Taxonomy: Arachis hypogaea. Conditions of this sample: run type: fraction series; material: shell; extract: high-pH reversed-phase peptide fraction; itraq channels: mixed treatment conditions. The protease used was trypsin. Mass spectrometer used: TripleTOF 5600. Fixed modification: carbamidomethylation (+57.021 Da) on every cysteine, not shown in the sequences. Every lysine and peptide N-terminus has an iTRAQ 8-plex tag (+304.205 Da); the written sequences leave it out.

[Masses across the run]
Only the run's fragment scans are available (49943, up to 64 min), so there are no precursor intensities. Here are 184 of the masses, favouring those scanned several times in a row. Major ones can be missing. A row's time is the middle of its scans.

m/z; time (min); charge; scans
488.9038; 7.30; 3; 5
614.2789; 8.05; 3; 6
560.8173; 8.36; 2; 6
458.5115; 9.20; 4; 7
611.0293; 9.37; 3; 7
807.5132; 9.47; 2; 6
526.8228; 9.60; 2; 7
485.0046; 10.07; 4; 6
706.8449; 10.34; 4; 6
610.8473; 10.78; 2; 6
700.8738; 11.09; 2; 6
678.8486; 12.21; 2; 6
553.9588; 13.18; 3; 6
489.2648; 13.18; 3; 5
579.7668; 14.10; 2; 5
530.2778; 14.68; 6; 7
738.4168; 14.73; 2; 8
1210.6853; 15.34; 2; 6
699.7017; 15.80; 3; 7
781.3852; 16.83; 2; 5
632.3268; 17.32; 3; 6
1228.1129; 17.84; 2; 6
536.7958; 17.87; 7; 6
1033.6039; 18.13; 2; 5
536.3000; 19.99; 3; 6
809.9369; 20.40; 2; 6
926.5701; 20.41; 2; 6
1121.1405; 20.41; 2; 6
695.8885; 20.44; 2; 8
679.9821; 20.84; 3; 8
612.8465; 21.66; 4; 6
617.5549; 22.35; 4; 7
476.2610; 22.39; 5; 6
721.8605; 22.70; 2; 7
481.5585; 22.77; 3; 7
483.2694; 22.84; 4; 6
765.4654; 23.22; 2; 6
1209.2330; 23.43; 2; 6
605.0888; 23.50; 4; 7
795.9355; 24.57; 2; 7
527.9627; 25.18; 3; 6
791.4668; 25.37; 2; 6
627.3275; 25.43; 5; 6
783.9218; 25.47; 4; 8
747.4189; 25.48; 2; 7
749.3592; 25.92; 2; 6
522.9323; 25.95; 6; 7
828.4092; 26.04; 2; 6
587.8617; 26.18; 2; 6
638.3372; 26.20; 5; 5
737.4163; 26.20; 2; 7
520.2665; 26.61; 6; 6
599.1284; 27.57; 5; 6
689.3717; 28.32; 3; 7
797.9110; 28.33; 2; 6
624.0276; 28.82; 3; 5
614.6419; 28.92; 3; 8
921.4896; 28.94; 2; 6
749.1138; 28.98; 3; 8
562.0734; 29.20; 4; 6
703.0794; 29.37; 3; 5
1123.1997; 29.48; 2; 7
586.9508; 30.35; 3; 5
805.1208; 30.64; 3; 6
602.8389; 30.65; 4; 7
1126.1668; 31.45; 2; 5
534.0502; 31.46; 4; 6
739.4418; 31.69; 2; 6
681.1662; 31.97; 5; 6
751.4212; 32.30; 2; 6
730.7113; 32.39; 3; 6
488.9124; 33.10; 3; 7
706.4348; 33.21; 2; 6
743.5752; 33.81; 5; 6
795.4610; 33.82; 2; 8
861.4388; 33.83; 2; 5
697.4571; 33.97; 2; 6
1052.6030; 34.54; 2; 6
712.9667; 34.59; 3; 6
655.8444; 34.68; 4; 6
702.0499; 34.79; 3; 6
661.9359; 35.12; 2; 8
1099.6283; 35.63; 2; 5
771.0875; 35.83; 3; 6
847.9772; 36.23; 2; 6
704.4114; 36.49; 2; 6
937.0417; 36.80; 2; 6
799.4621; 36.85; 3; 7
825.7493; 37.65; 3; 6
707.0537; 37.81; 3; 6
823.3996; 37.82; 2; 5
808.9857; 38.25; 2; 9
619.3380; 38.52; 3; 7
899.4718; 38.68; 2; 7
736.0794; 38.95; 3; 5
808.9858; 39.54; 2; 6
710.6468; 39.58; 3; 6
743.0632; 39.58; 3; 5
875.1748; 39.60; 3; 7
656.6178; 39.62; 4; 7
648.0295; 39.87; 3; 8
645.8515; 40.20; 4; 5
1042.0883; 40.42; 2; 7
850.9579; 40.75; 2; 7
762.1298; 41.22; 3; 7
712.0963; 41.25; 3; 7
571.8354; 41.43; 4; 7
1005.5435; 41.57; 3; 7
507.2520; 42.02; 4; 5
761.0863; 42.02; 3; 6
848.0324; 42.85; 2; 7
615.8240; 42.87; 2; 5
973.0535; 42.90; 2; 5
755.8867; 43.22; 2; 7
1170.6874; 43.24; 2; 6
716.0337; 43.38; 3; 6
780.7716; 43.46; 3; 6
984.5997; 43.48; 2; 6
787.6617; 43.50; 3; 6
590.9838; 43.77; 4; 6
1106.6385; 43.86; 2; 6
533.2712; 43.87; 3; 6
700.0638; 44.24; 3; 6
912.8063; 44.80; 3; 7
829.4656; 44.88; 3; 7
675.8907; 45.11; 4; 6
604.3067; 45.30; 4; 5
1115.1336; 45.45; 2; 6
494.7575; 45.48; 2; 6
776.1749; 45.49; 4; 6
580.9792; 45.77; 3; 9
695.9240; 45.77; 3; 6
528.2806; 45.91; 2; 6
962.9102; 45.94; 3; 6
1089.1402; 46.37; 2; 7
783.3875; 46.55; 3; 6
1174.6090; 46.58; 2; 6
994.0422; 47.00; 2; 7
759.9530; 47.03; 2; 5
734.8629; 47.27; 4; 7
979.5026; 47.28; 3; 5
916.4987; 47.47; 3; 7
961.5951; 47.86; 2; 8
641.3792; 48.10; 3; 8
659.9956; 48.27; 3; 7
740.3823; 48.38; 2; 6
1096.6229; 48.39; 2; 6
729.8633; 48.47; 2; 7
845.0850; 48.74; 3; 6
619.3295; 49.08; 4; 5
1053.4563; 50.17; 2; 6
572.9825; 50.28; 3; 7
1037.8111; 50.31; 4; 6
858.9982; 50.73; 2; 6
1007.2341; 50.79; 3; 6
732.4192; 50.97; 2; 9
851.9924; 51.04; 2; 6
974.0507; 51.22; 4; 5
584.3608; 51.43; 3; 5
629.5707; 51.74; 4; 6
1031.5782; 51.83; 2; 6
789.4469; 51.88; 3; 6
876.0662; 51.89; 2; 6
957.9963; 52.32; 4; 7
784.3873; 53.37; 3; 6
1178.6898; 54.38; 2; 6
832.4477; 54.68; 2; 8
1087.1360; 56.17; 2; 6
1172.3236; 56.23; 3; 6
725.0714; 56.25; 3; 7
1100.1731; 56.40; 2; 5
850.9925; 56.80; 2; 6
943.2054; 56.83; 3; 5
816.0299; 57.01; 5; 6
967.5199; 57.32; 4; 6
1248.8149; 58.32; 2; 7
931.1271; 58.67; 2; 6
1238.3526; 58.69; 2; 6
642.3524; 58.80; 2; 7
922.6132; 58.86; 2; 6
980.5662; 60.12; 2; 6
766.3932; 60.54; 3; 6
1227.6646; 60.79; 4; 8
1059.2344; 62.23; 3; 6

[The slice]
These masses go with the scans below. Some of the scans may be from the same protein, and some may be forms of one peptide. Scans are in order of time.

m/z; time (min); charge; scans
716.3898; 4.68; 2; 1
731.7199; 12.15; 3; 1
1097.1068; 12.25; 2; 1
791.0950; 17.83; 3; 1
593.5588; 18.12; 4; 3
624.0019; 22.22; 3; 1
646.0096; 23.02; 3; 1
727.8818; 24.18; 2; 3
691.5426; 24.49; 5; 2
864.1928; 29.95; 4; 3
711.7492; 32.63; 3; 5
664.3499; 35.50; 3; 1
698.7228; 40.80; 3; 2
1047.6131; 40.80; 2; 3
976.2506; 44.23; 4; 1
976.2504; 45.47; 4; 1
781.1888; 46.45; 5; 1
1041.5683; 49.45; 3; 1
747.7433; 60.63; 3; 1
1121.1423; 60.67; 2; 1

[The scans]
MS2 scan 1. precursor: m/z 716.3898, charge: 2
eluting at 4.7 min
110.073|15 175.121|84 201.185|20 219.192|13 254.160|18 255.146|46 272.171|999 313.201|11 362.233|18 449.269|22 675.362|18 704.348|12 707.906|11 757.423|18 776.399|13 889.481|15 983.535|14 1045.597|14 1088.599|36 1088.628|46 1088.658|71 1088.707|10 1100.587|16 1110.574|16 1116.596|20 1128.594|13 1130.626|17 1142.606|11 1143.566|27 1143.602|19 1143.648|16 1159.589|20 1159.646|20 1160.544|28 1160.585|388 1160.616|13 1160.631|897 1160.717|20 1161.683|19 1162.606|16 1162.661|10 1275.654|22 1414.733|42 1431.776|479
Best candidate: GSPETIRDPR - medium; alternatively GSPETLRDPR - very low
Protein: Catalase (Ahy_A08g037744, A0A445BRP0)
Annotated peaks, taking the likeliest candidate: 175.12 (y1+), 254.16 (y2-H2O+), 255.15 (y2-NH3+), 272.17 (y2+), 362.23 (b1+), 449.27 (b2+), 675.36 (b4+), 757.42 (y6+), 776.40 (b5+), 889.48 (b6+), 983.54 (y8+), 1045.60 (b7+), 1142.61 (b8-H2O+), 1143.60 (b8-NH3+), 1160.62 (b8+), 1431.78 (p+)

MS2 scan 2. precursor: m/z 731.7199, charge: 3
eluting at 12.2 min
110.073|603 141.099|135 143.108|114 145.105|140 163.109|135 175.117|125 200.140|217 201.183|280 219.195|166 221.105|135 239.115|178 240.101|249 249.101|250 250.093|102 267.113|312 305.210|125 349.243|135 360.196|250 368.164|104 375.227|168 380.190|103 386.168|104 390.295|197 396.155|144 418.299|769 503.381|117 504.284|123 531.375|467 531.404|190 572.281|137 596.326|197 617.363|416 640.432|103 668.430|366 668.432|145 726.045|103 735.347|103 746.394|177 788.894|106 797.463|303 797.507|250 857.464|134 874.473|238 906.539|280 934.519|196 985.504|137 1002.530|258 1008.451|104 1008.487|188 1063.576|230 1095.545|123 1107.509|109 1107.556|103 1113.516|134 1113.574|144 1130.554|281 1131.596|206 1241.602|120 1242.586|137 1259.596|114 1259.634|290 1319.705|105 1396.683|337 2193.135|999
Best candidate: ILHEHEQQQEIELSR - high
Protein: Eukaryotic translation initiation factor 3 subunit A (Ahy_B06g081995, A0A444YMJ1)
Annotated peaks: 110.07 (Imm-H), 175.12 (y1+), 386.17 (int(EQQ)), 390.30 (a1+), 396.16 (int(EHE)), 418.30 (b1+), 503.38 (a2+), 504.28 (y4+), 531.38 (b2+), 596.33 (b7++), 617.36 (y5+), 668.43 (b3+), 726.05 (p-NH3+++), 746.39 (y6+), 788.89 (b10++), 874.47 (y7+), 985.50 (y8-NH3+), 1002.53 (y8+), 1063.58 (b6+), 1113.57 (y9-NH3+), 1241.60 (y10-H2O+), 1242.59 (y10-NH3+), 1259.63 (y10+), 1319.71 (b8+), 1396.68 (y11+)

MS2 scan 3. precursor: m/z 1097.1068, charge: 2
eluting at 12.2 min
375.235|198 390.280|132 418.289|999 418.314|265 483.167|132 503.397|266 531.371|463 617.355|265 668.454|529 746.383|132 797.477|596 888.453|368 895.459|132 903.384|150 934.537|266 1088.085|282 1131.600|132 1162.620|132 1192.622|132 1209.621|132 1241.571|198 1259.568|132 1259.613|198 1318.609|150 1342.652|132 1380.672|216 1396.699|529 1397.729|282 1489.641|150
Same neutral mass as scan 2, in a different charge state and at about the same time. Shared peaks include scan 2's b1+, b2+, y5+, y10+ and y11+.
Best candidate: ILHEHEQQQEIELSR - fairly high
Protein: Eukaryotic translation initiation factor 3 subunit A (Ahy_B06g081995, A0A444YMJ1)
Annotated peaks: 375.24 (y3+), 418.29 (b1+), 531.37 (b2+), 617.36 (y5+), 797.48 (b4+), 888.45 (y14++), 934.54 (b5+), 1088.09 (p-H2O++), 1259.61 (y10+), 1396.70 (y11+)

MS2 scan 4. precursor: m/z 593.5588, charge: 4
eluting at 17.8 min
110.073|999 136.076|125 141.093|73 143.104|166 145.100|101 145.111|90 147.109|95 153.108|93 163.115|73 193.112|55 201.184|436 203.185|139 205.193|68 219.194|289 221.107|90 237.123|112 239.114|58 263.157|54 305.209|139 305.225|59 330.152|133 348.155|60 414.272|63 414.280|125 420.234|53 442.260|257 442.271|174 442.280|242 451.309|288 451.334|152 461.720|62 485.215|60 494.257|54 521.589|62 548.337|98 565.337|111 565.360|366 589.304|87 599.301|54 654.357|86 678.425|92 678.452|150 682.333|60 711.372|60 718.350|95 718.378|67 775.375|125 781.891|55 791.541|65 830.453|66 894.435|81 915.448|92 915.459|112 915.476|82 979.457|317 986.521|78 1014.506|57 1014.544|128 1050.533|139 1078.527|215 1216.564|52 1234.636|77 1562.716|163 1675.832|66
Best candidate: HM[Oxidation]EGFGVHTYTLLNK - high
Protein: Catalase (Ahy_A08g037744, A0A445BRP0)
Annotated peaks: 110.07 (Imm-H), 136.08 (Imm-Y), 414.28 (a1+), 442.27 (b1+), 461.72 (b5++), 548.34 (y2-NH3+), 565.36 (y2+), 589.30 (b2+), 599.30 (b8-H2O++), 678.45 (y3+), 711.37 (b4-CH4SO+), 718.35 (b3+), 775.38 (b4+), 791.54 (y4+), 915.46 (b6-CH4SO+), 979.46 (b6+), 1050.53 (a7+), 1078.53 (b7+), 1562.72 (b11-H2O+), 1675.83 (b12-H2O+)

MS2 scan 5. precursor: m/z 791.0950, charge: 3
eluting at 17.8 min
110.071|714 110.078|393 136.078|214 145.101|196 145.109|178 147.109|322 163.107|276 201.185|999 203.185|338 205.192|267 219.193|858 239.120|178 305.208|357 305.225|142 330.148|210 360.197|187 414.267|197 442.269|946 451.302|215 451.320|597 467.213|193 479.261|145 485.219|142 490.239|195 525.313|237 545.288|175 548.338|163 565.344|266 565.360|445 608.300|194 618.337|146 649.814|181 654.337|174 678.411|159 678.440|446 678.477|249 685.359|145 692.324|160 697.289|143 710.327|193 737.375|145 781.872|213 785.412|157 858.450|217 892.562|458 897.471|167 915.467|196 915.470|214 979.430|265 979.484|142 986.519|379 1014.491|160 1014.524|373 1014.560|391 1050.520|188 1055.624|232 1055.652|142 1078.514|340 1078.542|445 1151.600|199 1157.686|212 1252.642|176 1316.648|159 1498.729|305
Same neutral mass as scan 4, at another charge and at about the same time. The peaks in common include that scan's b1+, b7+, y2+ and y3+.
Best candidate: HM[Oxidation]EGFGVHTYTLLNK - high
Protein: Catalase (Ahy_A08g037744, A0A445BRP0)
Annotated peaks: 110.07 (Imm-H), 136.08 (Imm-Y), 442.27 (b1+), 451.32 (y1+), 490.24 (b6++), 525.31 (b2-CH4SO+), 548.34 (y2-NH3+), 565.36 (y2+), 608.30 (b8++), 649.81 (b9-H2O++), 678.44 (y3+), 781.87 (b11-H2O++), 785.41 (p-NH3+++), 858.45 (b5-CH4SO+), 892.56 (y5+), 915.47 (b6-CH4SO+), 1055.65 (y6+), 1078.54 (b7+), 1151.60 (b8-CH4SO+), 1252.64 (b9-CH4SO+), 1316.65 (b9+)

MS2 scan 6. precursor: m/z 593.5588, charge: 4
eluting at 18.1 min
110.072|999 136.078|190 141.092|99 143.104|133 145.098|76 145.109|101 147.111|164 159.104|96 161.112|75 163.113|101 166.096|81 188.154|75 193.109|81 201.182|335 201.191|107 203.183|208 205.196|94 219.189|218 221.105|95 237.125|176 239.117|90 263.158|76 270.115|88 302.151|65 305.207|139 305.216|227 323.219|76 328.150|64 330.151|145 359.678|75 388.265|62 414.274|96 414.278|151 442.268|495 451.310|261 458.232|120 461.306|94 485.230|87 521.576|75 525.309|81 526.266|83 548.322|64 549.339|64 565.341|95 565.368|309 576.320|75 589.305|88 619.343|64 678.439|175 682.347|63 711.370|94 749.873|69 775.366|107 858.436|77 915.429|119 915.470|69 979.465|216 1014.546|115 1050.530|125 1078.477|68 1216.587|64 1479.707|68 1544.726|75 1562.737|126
The same precursor as scan 4 and at about the same time. Shared peaks include scan 4's b1+, b2+, b4+, b6+, y2+ and y3+.
Best candidate: HM[Oxidation]EGFGVHTYTLLNK - high
Protein: Catalase (Ahy_A08g037744, A0A445BRP0)
Annotated peaks: 110.07 (Imm-H), 136.08 (Imm-Y), 359.68 (b3++), 414.28 (a1+), 442.27 (b1+), 451.31 (y1+), 525.31 (b2-CH4SO+), 565.37 (y2+), 589.31 (b2+), 678.44 (y3+), 711.37 (b4-CH4SO+), 775.37 (b4+), 858.44 (b5-CH4SO+), 979.47 (b6+), 1479.71 (b10+), 1562.74 (b11-H2O+)

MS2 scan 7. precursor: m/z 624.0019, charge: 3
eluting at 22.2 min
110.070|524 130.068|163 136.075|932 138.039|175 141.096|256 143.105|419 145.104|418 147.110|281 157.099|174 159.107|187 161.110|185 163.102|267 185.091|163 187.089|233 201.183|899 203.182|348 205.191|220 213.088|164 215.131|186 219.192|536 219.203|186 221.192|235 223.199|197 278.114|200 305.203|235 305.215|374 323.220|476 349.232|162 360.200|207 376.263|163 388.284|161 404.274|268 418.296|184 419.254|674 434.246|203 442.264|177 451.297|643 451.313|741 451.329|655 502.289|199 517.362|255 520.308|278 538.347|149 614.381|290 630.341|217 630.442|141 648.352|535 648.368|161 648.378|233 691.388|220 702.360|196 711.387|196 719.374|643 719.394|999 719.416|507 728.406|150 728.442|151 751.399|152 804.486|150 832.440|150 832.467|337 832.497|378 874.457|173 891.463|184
Best candidate: NTQALFYNYK - high
Protein: ATP citrate synthase (Ahy_B01g055527, A0A445AWL1)
Annotated peaks: 136.08 (Imm-Y), 305.22 (intact tag), 419.25 (b1+), 451.31 (y1+), 502.29 (b2-H2O+), 520.31 (b2+), 614.38 (y2+), 630.34 (b3-H2O+), 648.37 (b3+), 702.36 (b4-NH3+), 711.39 (y3-NH3+), 719.39 (b4+), 804.49 (a5+), 832.50 (b5+), 874.46 (y4-NH3+)

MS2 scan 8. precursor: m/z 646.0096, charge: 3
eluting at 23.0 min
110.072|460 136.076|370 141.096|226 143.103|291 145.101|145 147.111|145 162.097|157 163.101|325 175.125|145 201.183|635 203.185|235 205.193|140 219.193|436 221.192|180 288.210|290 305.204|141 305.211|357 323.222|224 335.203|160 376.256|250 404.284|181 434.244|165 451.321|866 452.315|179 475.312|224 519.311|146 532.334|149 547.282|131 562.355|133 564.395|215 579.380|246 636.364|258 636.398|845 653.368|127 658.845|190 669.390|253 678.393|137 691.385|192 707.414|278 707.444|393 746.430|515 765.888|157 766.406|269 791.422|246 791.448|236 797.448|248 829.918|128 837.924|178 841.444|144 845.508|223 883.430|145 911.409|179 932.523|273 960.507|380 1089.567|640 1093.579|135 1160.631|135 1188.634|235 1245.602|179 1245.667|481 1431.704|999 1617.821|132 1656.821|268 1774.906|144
Best candidate: no confident match
A peptide near this m/z would explain some peaks: AVGHAGYEVGADVSGVVAGGAK, charge 4, m/z 645.60; its peaks: 451.32 (y1+), 579.38 (y3+), 636.40 (y4+), 1089.57 (b8+), 1188.63 (b9+), 1617.82 (b14+)

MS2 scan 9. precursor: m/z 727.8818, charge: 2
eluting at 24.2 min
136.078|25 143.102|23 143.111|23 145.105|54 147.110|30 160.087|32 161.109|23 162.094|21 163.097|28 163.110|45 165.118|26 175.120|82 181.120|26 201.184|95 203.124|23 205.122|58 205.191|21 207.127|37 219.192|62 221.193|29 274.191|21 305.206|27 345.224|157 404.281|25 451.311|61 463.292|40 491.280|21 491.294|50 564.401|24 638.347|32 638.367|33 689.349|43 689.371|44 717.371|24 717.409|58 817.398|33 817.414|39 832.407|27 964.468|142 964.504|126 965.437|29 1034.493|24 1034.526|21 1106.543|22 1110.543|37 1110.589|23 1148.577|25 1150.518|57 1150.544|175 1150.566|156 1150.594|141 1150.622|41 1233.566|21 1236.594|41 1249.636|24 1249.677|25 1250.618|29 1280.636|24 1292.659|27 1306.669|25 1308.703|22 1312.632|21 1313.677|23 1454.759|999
Best candidate: WFQGTADAVR - high
Protein: Glucose-1-phosphate adenylyltransferase (Ahy_B07g088868, A0A444YFQ5)
Annotated peaks: 175.12 (y1+), 274.19 (y2+), 345.22 (y3+), 463.29 (a1+), 491.29 (b1+), 638.37 (b2+), 689.35 (y7+), 817.41 (y8+), 964.47 (y9+), 1110.54 (b7+), 1280.64 (b9+), 1454.76 (p+)

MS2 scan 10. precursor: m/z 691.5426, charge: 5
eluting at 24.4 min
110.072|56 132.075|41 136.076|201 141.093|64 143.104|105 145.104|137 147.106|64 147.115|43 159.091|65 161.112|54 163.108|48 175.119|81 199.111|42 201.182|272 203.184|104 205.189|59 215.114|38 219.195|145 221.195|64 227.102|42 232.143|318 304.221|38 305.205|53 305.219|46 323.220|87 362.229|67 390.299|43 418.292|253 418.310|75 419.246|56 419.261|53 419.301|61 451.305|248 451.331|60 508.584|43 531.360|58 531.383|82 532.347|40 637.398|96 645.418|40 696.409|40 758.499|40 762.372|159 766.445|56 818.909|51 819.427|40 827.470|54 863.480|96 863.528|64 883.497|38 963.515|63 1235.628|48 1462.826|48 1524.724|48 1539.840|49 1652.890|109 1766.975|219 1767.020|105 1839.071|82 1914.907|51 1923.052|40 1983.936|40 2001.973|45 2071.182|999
Best candidate: IGGTNHSHATQDLYDSIAAGNYPEWK - fairly high
Protein: Catalase (Ahy_A08g037744, A0A445BRP0)
Annotated peaks: 110.07 (Imm-H), 136.08 (Imm-Y), 159.09 (Imm-W), 390.30 (a1+), 418.29 (b1+), 508.58 (b12+++), 532.35 (b3+), 637.40 (y2+), 762.37 (b12++), 766.45 (y3+), 818.91 (b13++), 863.48 (y4+), 1539.84 (y11+), 1914.91 (b15+), 1983.94 (b16-H2O+), 2001.97 (b16+)

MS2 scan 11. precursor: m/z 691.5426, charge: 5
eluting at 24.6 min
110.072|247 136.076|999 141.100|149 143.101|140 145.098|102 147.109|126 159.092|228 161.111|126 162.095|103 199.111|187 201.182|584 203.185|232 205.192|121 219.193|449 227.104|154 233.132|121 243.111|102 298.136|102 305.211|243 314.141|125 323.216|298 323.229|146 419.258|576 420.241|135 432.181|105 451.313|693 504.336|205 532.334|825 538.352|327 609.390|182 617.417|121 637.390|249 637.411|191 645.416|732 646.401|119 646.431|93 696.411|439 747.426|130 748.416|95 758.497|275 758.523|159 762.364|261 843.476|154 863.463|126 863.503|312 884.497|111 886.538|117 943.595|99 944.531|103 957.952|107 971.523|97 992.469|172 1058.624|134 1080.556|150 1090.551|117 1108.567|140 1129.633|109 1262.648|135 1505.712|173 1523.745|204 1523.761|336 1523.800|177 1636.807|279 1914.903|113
Same precursor as scan 10 and at about the same time. Recurring here: scan 10's b3+, b12++, b15+ and y2+.
Best candidate: IGGTNHSHATQDLYDSIAAGNYPEWK - fairly high
Protein: Catalase (Ahy_A08g037744, A0A445BRP0)
Annotated peaks: 110.07 (Imm-H), 136.08 (Imm-Y), 159.09 (Imm-W), 305.21 (intact tag), 314.14 (int(AAGN)), 432.18 (int(GNYP)), 451.31 (y1+), 504.34 (a3+), 532.33 (b3+), 637.39 (y2+), 747.43 (b5+), 748.42 (y3-H2O+), 762.36 (b12++), 863.50 (y4+), 884.50 (b6+), 957.95 (b15++), 971.52 (b7+), 992.47 (b16-H2O++), 1090.55 (b8-H2O+), 1108.57 (b8+), 1262.65 (b10-H2O+), 1505.71 (b12-H2O+), 1523.75 (b12+), 1636.81 (b13+), 1914.90 (b15+)

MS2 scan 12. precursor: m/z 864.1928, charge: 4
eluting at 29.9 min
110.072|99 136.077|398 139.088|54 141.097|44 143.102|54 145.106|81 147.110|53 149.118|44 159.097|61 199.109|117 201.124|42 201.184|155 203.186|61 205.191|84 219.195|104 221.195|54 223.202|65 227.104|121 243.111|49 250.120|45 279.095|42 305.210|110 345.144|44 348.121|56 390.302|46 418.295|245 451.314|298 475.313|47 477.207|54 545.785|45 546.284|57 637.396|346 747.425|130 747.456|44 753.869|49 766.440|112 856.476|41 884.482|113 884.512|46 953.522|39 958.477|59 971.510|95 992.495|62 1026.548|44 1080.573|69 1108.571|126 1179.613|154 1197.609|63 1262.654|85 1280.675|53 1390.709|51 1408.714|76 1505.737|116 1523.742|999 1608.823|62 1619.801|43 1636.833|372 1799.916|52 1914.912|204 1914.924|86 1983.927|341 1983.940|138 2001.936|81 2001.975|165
The same neutral mass as scan 10, in a different charge state, but 6 min later. Recurring here: scan 10's b1+, b15+, b16+, y2+ and y3+.
Best candidate: IGGTNHSHATQDLYDSIAAGNYPEWK - high
Protein: Catalase (Ahy_A08g037744, A0A445BRP0)
Annotated peaks: 110.07 (Imm-H), 136.08 (Imm-Y), 201.12 (int(SI)), 279.10 (int(YD)), 305.21 (intact tag), 390.30 (a1+), 418.30 (b1+), 451.31 (y1+), 475.31 (b2+), 545.79 (b8-H2O++), 546.28 (b13+++), 637.40 (y2+), 747.43 (b5+), 753.87 (b12-NH3++), 766.44 (y3+), 884.48 (b6+), 953.52 (b7-H2O+), 971.51 (b7+), 992.50 (b16-H2O++), 1026.55 (y5+), 1080.57 (a8+), 1108.57 (b8+), 1179.61 (b9+), 1197.61 (y7+), 1262.65 (b10-H2O+), 1280.68 (b10+), 1390.71 (b11-H2O+), 1408.71 (b11+), 1505.74 (b12-H2O+), 1523.74 (b12+), 1608.82 (a13+), 1619.80 (b13-NH3+), 1636.83 (b13+), 1799.92 (b14+), 1914.92 (b15+), 1983.94 (b16-H2O+), 2001.98 (b16+)

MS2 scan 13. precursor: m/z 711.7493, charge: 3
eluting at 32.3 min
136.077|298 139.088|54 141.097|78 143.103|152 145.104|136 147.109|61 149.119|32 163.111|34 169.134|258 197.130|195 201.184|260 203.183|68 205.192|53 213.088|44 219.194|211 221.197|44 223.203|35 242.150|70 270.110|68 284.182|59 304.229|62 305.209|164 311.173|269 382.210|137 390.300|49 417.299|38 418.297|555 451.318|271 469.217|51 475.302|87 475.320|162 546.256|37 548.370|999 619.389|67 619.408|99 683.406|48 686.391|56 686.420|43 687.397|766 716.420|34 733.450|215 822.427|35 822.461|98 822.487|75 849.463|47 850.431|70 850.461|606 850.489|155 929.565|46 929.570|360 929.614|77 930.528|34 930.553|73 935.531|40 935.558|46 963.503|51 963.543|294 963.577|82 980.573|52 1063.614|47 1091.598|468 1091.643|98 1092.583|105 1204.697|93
Best candidate: LGPN[Deamidated]YLQIPVNAPK - medium; alternatively LGPN[Deamidated]YLQLPVNAPK - very low
Protein: Catalase (Ahy_A08g037744, A0A445BRP0)
Annotated peaks, taking the likeliest candidate: 136.08 (Imm-Y), 169.13 (int(PV-CO)), 197.13 (int(PV)), 213.09 (int(PN[Deamidated])), 242.15 (int(LQ)), 270.11 (int(GPN[Deamidated])), 311.17 (int(PVN)), 382.21 (int(PVNA)), 390.30 (a1+), 418.30 (b1+), 451.32 (y1+), 475.32 (b2+), 548.37 (y2+), 619.41 (y3+), 687.40 (b4+), 716.42 (y4-NH3+), 733.45 (y4+), 822.46 (a5+), 850.46 (b5+), 929.57 (y6+), 963.54 (b6+), 1063.61 (a7+), 1091.60 (b7+), 1204.70 (b8+)

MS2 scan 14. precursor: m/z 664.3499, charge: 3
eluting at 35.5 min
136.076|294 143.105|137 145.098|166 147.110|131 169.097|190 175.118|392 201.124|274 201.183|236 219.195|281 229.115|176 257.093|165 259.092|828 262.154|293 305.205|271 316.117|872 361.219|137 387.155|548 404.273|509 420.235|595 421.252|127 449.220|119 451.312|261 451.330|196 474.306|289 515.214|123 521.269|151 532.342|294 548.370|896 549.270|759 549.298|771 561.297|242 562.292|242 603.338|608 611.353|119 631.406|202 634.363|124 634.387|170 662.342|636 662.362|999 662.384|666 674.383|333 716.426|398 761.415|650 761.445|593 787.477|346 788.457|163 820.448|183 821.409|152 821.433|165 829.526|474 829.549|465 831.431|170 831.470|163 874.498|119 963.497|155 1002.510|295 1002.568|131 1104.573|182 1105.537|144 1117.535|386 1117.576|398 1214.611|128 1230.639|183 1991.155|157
Best candidate: DELVLDGNDIELVSR - high
Protein: Large ribosomal subunit protein uL6 alpha-beta domain-containing protein (Ahy_A04g020925, A0A445DIT9)
Annotated peaks: 175.12 (y1+), 262.15 (y2+), 361.22 (y3+), 420.24 (b1+), 474.31 (y4+), 549.27 (b2+), 603.34 (y5+), 634.36 (a3+), 662.36 (b3+), 716.43 (y6+), 761.45 (b4+), 831.47 (y7+), 874.50 (b5+), 1002.51 (y9+), 1117.54 (y10+), 1230.64 (y11+)

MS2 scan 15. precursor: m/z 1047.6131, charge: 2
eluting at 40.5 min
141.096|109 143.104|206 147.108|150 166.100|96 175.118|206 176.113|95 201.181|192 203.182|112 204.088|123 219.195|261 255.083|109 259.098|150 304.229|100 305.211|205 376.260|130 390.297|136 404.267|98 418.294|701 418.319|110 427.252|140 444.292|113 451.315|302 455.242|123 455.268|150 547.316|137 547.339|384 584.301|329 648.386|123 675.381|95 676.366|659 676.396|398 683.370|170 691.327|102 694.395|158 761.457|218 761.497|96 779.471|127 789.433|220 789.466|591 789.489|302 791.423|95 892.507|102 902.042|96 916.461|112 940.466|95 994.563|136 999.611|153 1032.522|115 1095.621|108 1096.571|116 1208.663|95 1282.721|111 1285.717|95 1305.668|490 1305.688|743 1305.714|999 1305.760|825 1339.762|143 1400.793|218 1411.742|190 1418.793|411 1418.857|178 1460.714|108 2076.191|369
Best candidate: IEELPLTSNVSYGIVR - high
Protein: B30.2/SPRY domain-containing protein (Ahy_A03g015836, A0A445E1L0)
Annotated peaks: 175.12 (y1+), 305.21 (intact tag), 390.30 (a1+), 418.29 (b1+), 444.29 (y4+), 547.34 (b2+), 648.39 (a3+), 676.37 (y6-H2O+), 694.40 (y6+), 789.47 (b4+), 999.61 (b6+), 1208.66 (y11+), 1305.71 (y12+), 1400.79 (b10+), 1418.79 (y13+)

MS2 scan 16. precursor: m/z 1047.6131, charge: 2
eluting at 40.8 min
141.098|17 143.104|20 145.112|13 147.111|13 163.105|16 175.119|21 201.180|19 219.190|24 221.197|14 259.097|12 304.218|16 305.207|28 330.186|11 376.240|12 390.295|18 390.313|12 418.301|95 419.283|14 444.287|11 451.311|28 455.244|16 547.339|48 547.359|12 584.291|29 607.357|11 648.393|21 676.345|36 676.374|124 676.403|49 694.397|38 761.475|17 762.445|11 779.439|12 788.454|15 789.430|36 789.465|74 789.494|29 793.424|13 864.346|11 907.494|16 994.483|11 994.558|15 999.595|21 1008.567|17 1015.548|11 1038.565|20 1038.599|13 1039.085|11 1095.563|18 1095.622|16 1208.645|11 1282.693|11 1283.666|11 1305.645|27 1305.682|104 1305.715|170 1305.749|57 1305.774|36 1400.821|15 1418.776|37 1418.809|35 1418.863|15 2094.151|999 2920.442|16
The same precursor as scan 15 and at about the same time. The peaks in common include that scan's b6+, b10+, y1+, y4+, y6+, y11+, y12+ and y13+.
Best candidate: IEELPLTSNVSYGIVR - high
Protein: B30.2/SPRY domain-containing protein (Ahy_A03g015836, A0A445E1L0)
Annotated peaks: 175.12 (y1+), 390.30 (a1+), 418.30 (b1+), 444.29 (y4+), 547.34 (b2+), 607.36 (y5+), 648.39 (a3+), 676.37 (b3+), 694.40 (y6+), 761.48 (a4+), 789.47 (b4+), 907.49 (y8+), 999.60 (b6+), 1038.60 (p-H2O++), 1039.09 (p-NH3++), 1095.56 (y10+), 1208.65 (y11+), 1305.72 (y12+), 1400.82 (b10+), 1418.81 (y13+)

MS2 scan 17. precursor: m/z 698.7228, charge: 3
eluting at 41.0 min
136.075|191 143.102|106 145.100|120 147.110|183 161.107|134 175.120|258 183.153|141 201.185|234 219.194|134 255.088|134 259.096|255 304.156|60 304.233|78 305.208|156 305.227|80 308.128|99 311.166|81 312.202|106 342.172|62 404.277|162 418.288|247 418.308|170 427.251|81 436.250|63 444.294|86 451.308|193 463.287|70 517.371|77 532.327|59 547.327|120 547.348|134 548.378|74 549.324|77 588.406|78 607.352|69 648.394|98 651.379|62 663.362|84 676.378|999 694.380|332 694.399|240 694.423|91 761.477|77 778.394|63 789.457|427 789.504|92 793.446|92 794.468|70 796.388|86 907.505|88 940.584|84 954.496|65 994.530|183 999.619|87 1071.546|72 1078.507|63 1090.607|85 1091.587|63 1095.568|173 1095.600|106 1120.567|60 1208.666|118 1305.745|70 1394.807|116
Same neutral mass as scan 15, at another charge and at about the same time. The peaks in common include that scan's b2+, b4+, b6+, y1+, y4+, y6+ and y11+.
Best candidate: IEELPLTSNVSYGIVR - high
Protein: B30.2/SPRY domain-containing protein (Ahy_A03g015836, A0A445E1L0)
Annotated peaks: 136.08 (Imm-Y), 175.12 (y1+), 444.29 (y4+), 547.35 (b2+), 607.35 (y5+), 648.39 (a3+), 676.38 (b3+), 694.38 (y6+), 789.46 (b4+), 793.45 (y7+), 907.51 (y8+), 994.53 (y9+), 999.62 (b6+), 1095.57 (y10+), 1208.67 (y11+)

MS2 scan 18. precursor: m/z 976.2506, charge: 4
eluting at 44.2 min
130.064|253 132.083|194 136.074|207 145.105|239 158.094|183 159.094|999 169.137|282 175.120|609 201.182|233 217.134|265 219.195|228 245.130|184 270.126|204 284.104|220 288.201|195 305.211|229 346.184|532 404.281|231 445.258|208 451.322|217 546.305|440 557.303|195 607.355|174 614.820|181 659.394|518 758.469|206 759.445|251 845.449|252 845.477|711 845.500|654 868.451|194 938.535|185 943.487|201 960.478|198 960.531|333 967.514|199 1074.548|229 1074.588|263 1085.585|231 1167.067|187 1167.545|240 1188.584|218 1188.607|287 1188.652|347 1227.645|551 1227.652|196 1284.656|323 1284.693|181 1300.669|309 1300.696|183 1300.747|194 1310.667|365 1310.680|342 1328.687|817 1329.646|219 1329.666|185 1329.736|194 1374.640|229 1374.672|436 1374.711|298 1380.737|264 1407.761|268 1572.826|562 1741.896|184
Best candidate: YRPSSAFNTPFWTTNSGNPVWNNNSVLTVGNR - fairly high
Protein: Catalase (Ahy_A08g037744, A0A445BRP0)
Annotated peaks: 136.07 (Imm-Y), 158.09 (y1-NH3+), 159.09 (Imm-W), 175.12 (y1+), 305.21 (intact tag), 346.18 (y3+), 445.26 (y4+), 546.31 (y5+), 557.30 (b7++), 607.36 (b2-NH3+), 659.39 (y6+), 845.48 (y8+), 1167.07 (b18++), 1227.65 (b8+), 1300.70 (a9+), 1310.68 (b9-H2O+), 1328.69 (b9+), 1329.65 (y24-NH3++), 1572.83 (b11+), 1741.90 (b12-NH3+)

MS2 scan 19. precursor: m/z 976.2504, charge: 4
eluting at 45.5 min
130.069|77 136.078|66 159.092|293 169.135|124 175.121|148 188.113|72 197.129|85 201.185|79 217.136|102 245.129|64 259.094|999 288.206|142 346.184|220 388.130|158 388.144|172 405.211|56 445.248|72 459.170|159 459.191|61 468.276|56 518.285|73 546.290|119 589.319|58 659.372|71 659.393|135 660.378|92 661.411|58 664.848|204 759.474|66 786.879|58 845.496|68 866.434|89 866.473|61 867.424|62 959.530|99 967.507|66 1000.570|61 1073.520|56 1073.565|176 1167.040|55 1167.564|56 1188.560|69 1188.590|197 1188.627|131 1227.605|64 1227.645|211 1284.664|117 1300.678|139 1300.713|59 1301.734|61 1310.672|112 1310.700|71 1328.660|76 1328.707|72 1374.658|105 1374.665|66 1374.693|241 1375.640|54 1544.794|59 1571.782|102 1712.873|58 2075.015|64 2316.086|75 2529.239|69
The same precursor as scan 18. Recurring here: that scan's b8+, b9+, y1+, y3+, y4+, y6+ and y8+.
Best candidate: YRPSSAFNTPFWTTNSGNPVWNNNSVLTVGNR - fairly high
Protein: Catalase (Ahy_A08g037744, A0A445BRP0)
Annotated peaks: 136.08 (Imm-Y), 159.09 (Imm-W), 175.12 (y1+), 346.18 (y3+), 445.25 (y4+), 468.28 (b1+), 546.29 (y5+), 659.39 (y6+), 664.85 (b9++), 845.50 (y8+), 959.53 (y9+), 1073.57 (y10+), 1227.65 (b8+), 1310.67 (b9-H2O+), 1328.71 (b9+), 2075.02 (b15+), 2316.09 (b18-NH3+), 2529.24 (b20+)

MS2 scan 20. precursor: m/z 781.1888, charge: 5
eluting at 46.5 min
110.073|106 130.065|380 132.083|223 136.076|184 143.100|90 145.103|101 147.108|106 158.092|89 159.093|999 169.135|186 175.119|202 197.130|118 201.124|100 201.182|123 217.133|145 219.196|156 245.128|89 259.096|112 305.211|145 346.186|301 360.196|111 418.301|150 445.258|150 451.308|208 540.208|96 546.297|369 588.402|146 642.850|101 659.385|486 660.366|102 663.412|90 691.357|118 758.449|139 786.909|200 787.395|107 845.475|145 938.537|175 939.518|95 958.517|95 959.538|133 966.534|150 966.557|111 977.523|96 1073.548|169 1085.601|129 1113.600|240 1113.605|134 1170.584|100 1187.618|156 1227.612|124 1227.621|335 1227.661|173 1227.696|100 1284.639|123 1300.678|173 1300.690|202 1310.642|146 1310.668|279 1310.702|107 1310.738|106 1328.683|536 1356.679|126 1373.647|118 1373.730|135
The same neutral mass as scan 19, in a different charge state. Shared peaks include that scan's b8+, b9+, y1+, y3+, y4+, y5+, y6+ and y9+.
Best candidate: YRPSSAFNTPFWTTNSGNPVWNNNSVLTVGNR - fairly high
Protein: Catalase (Ahy_A08g037744, A0A445BRP0)
Annotated peaks: 136.08 (Imm-Y), 158.09 (y1-NH3+), 159.09 (Imm-W), 169.14 (int(PV-CO)), 175.12 (y1+), 197.13 (int(PV)), 201.12 (int(TV)), 217.13 (int(PF-CO)), 245.13 (int(PF)), 305.21 (intact tag), 346.19 (y3+), 445.26 (y4+), 546.30 (y5+), 659.39 (y6+), 758.45 (y7+), 786.91 (b11++), 845.48 (y8+), 938.54 (a6+), 959.54 (y9+), 966.53 (b6+), 1085.60 (a7+), 1113.60 (b7+), 1170.58 (y11-NH3+), 1187.62 (y11+), 1227.66 (b8+), 1300.69 (a9+), 1310.67 (b9-H2O+), 1328.68 (b9+), 1356.68 (y12-NH3+)

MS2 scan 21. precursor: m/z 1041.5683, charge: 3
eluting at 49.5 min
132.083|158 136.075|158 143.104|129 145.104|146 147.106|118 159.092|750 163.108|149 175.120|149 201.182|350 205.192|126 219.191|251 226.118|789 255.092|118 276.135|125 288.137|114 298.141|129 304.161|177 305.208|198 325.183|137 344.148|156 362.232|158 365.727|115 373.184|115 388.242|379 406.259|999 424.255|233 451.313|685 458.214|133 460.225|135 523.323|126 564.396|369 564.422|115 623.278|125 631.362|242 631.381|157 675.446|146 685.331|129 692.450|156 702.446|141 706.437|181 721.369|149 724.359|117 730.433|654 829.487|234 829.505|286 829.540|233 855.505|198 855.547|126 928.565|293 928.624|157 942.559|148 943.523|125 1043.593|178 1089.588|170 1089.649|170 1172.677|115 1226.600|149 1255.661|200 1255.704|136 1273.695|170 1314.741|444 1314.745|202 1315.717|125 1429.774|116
Best candidate: TPQVVVDETWFSDPQFSYQLK - high
Protein: NAD-dependent epimerase/dehydratase domain-containing protein (Ahy_B03g067632, A0A445A7F0)
Annotated peaks: 136.08 (Imm-Y), 159.09 (Imm-W), 226.12 (int(PQ)), 305.21 (intact tag), 325.18 (int(PQV)), 373.18 (int(PQF)), 406.26 (b1+), 451.31 (y1+), 523.32 (int(PQVVV)), 564.40 (y2+), 623.28 (int(PQFSY)), 631.36 (b3+), 675.45 (y3-NH3+), 692.45 (y3+), 730.43 (b4+), 829.51 (b5+), 855.51 (y4+), 928.57 (b6+), 942.56 (y5+), 1043.59 (b7+), 1255.70 (b9-H2O+), 1273.70 (b9+), 1314.74 (y8+), 1429.77 (y9+)

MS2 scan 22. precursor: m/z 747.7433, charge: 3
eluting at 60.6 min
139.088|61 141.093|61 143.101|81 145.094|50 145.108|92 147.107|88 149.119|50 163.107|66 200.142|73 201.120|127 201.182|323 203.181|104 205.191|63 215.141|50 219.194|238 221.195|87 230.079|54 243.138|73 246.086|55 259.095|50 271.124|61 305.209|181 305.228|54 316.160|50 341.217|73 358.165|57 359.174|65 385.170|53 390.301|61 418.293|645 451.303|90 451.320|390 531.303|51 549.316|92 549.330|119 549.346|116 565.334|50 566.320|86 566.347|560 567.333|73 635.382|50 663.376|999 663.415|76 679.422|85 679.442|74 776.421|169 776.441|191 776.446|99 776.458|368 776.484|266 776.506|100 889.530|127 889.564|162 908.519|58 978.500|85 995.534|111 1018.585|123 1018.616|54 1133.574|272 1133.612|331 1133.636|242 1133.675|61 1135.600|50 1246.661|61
Best candidate: LMNLLEDISDNIDK - high
Protein: N-acetyltransferase domain-containing protein (Ahy_A06g026486, A0A445CKL7)
Annotated peaks: 305.21 (intact tag), 341.22 (int(NLL)), 359.17 (int(MNL)), 390.30 (a1+), 418.29 (b1+), 451.32 (y1+), 549.32 (y2-NH3+), 549.33 (b2+), 566.35 (y2+), 635.38 (a3+), 663.38 (b3+), 679.42 (y3+), 776.45 (y4-NH3+), 776.46 (b4+), 889.56 (b5+), 978.50 (y6-NH3+), 995.53 (y6+), 1018.59 (b6+), 1133.61 (b7+)

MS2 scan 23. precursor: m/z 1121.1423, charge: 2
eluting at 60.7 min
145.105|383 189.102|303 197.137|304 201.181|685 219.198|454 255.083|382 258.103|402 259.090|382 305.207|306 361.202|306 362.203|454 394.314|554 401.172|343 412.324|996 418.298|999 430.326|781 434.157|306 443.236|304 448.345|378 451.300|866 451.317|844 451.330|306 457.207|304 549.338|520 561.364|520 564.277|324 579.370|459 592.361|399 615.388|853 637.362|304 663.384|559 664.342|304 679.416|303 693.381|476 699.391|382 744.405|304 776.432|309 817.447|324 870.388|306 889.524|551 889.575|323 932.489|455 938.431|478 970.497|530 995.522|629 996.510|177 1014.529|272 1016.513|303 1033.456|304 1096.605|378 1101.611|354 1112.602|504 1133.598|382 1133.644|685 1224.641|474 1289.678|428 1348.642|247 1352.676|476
The same neutral mass as scan 22, in a different charge state and at about the same time. Shared peaks include that scan's b1+, b2+, b3+, b7+, y1+, y3+ and y6+.
Best candidate: LMNLLEDISDNIDK - high
Protein: N-acetyltransferase domain-containing protein (Ahy_A06g026486, A0A445CKL7)
Annotated peaks: 418.30 (b1+), 451.32 (y1+), 549.34 (b2+), 663.38 (b3+), 679.42 (y3+), 776.43 (y4-NH3+), 995.52 (y6+), 1112.60 (p-NH3++), 1133.60 (b7+), 1352.68 (y9+)

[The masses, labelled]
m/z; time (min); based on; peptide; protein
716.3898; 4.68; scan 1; GSPETIRDPR (I or L uncertain); Catalase (A0A445BRP0)
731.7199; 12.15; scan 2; ILHEHEQQQEIELSR; Eukaryotic translation initiation factor 3 subunit A (A0A444YMJ1)
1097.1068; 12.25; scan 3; ILHEHEQQQEIELSR; Eukaryotic translation initiation factor 3 subunit A (A0A444YMJ1)
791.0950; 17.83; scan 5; HM[Oxidation]EGFGVHTYTLLNK; Catalase (A0A445BRP0)
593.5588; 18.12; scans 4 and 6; HM[Oxidation]EGFGVHTYTLLNK; Catalase (A0A445BRP0)
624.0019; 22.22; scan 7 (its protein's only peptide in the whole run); NTQALFYNYK; ATP citrate synthase (A0A445AWL1) (rests on one peptide)
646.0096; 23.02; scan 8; unknown; -
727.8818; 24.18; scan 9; WFQGTADAVR; Glucose-1-phosphate adenylyltransferase (A0A444YFQ5)
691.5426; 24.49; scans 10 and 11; IGGTNHSHATQDLYDSIAAGNYPEWK; Catalase (A0A445BRP0)
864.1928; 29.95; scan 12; IGGTNHSHATQDLYDSIAAGNYPEWK; Catalase (A0A445BRP0)
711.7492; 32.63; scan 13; LGPN[Deamidated]YLQIPVNAPK (I or L uncertain); Catalase (A0A445BRP0)
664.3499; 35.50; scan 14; DELVLDGNDIELVSR; Large ribosomal subunit protein uL6 alpha-beta domain-containing protein (A0A445DIT9)
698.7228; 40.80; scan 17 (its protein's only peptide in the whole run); IEELPLTSNVSYGIVR; B30.2/SPRY domain-containing protein (A0A445E1L0) (rests on one peptide)
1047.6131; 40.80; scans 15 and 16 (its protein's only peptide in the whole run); IEELPLTSNVSYGIVR; B30.2/SPRY domain-containing protein (A0A445E1L0) (rests on one peptide)
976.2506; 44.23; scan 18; YRPSSAFNTPFWTTNSGNPVWNNNSVLTVGNR; Catalase (A0A445BRP0)
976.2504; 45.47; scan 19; YRPSSAFNTPFWTTNSGNPVWNNNSVLTVGNR; Catalase (A0A445BRP0)
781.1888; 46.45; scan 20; YRPSSAFNTPFWTTNSGNPVWNNNSVLTVGNR; Catalase (A0A445BRP0)
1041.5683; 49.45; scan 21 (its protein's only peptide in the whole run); TPQVVVDETWFSDPQFSYQLK; NAD-dependent epimerase/dehydratase domain-containing protein (A0A445A7F0) (rests on one peptide)
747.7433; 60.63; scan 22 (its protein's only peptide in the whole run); LMNLLEDISDNIDK; N-acetyltransferase domain-containing protein (A0A445CKL7) (rests on one peptide)
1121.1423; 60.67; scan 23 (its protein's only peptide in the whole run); LMNLLEDISDNIDK; N-acetyltransferase domain-containing protein (A0A445CKL7) (rests on one peptide)

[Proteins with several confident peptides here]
- Scans 1, 4, 5, 6, 10, 11, 12, 13, 18, 19 and 20: 5 peptides of Catalase (Ahy_A08g037744, A0A445BRP0). These scans cover residues 6-37, 111-120, 201-215, 243-268 and 355-368 of its 491 residues.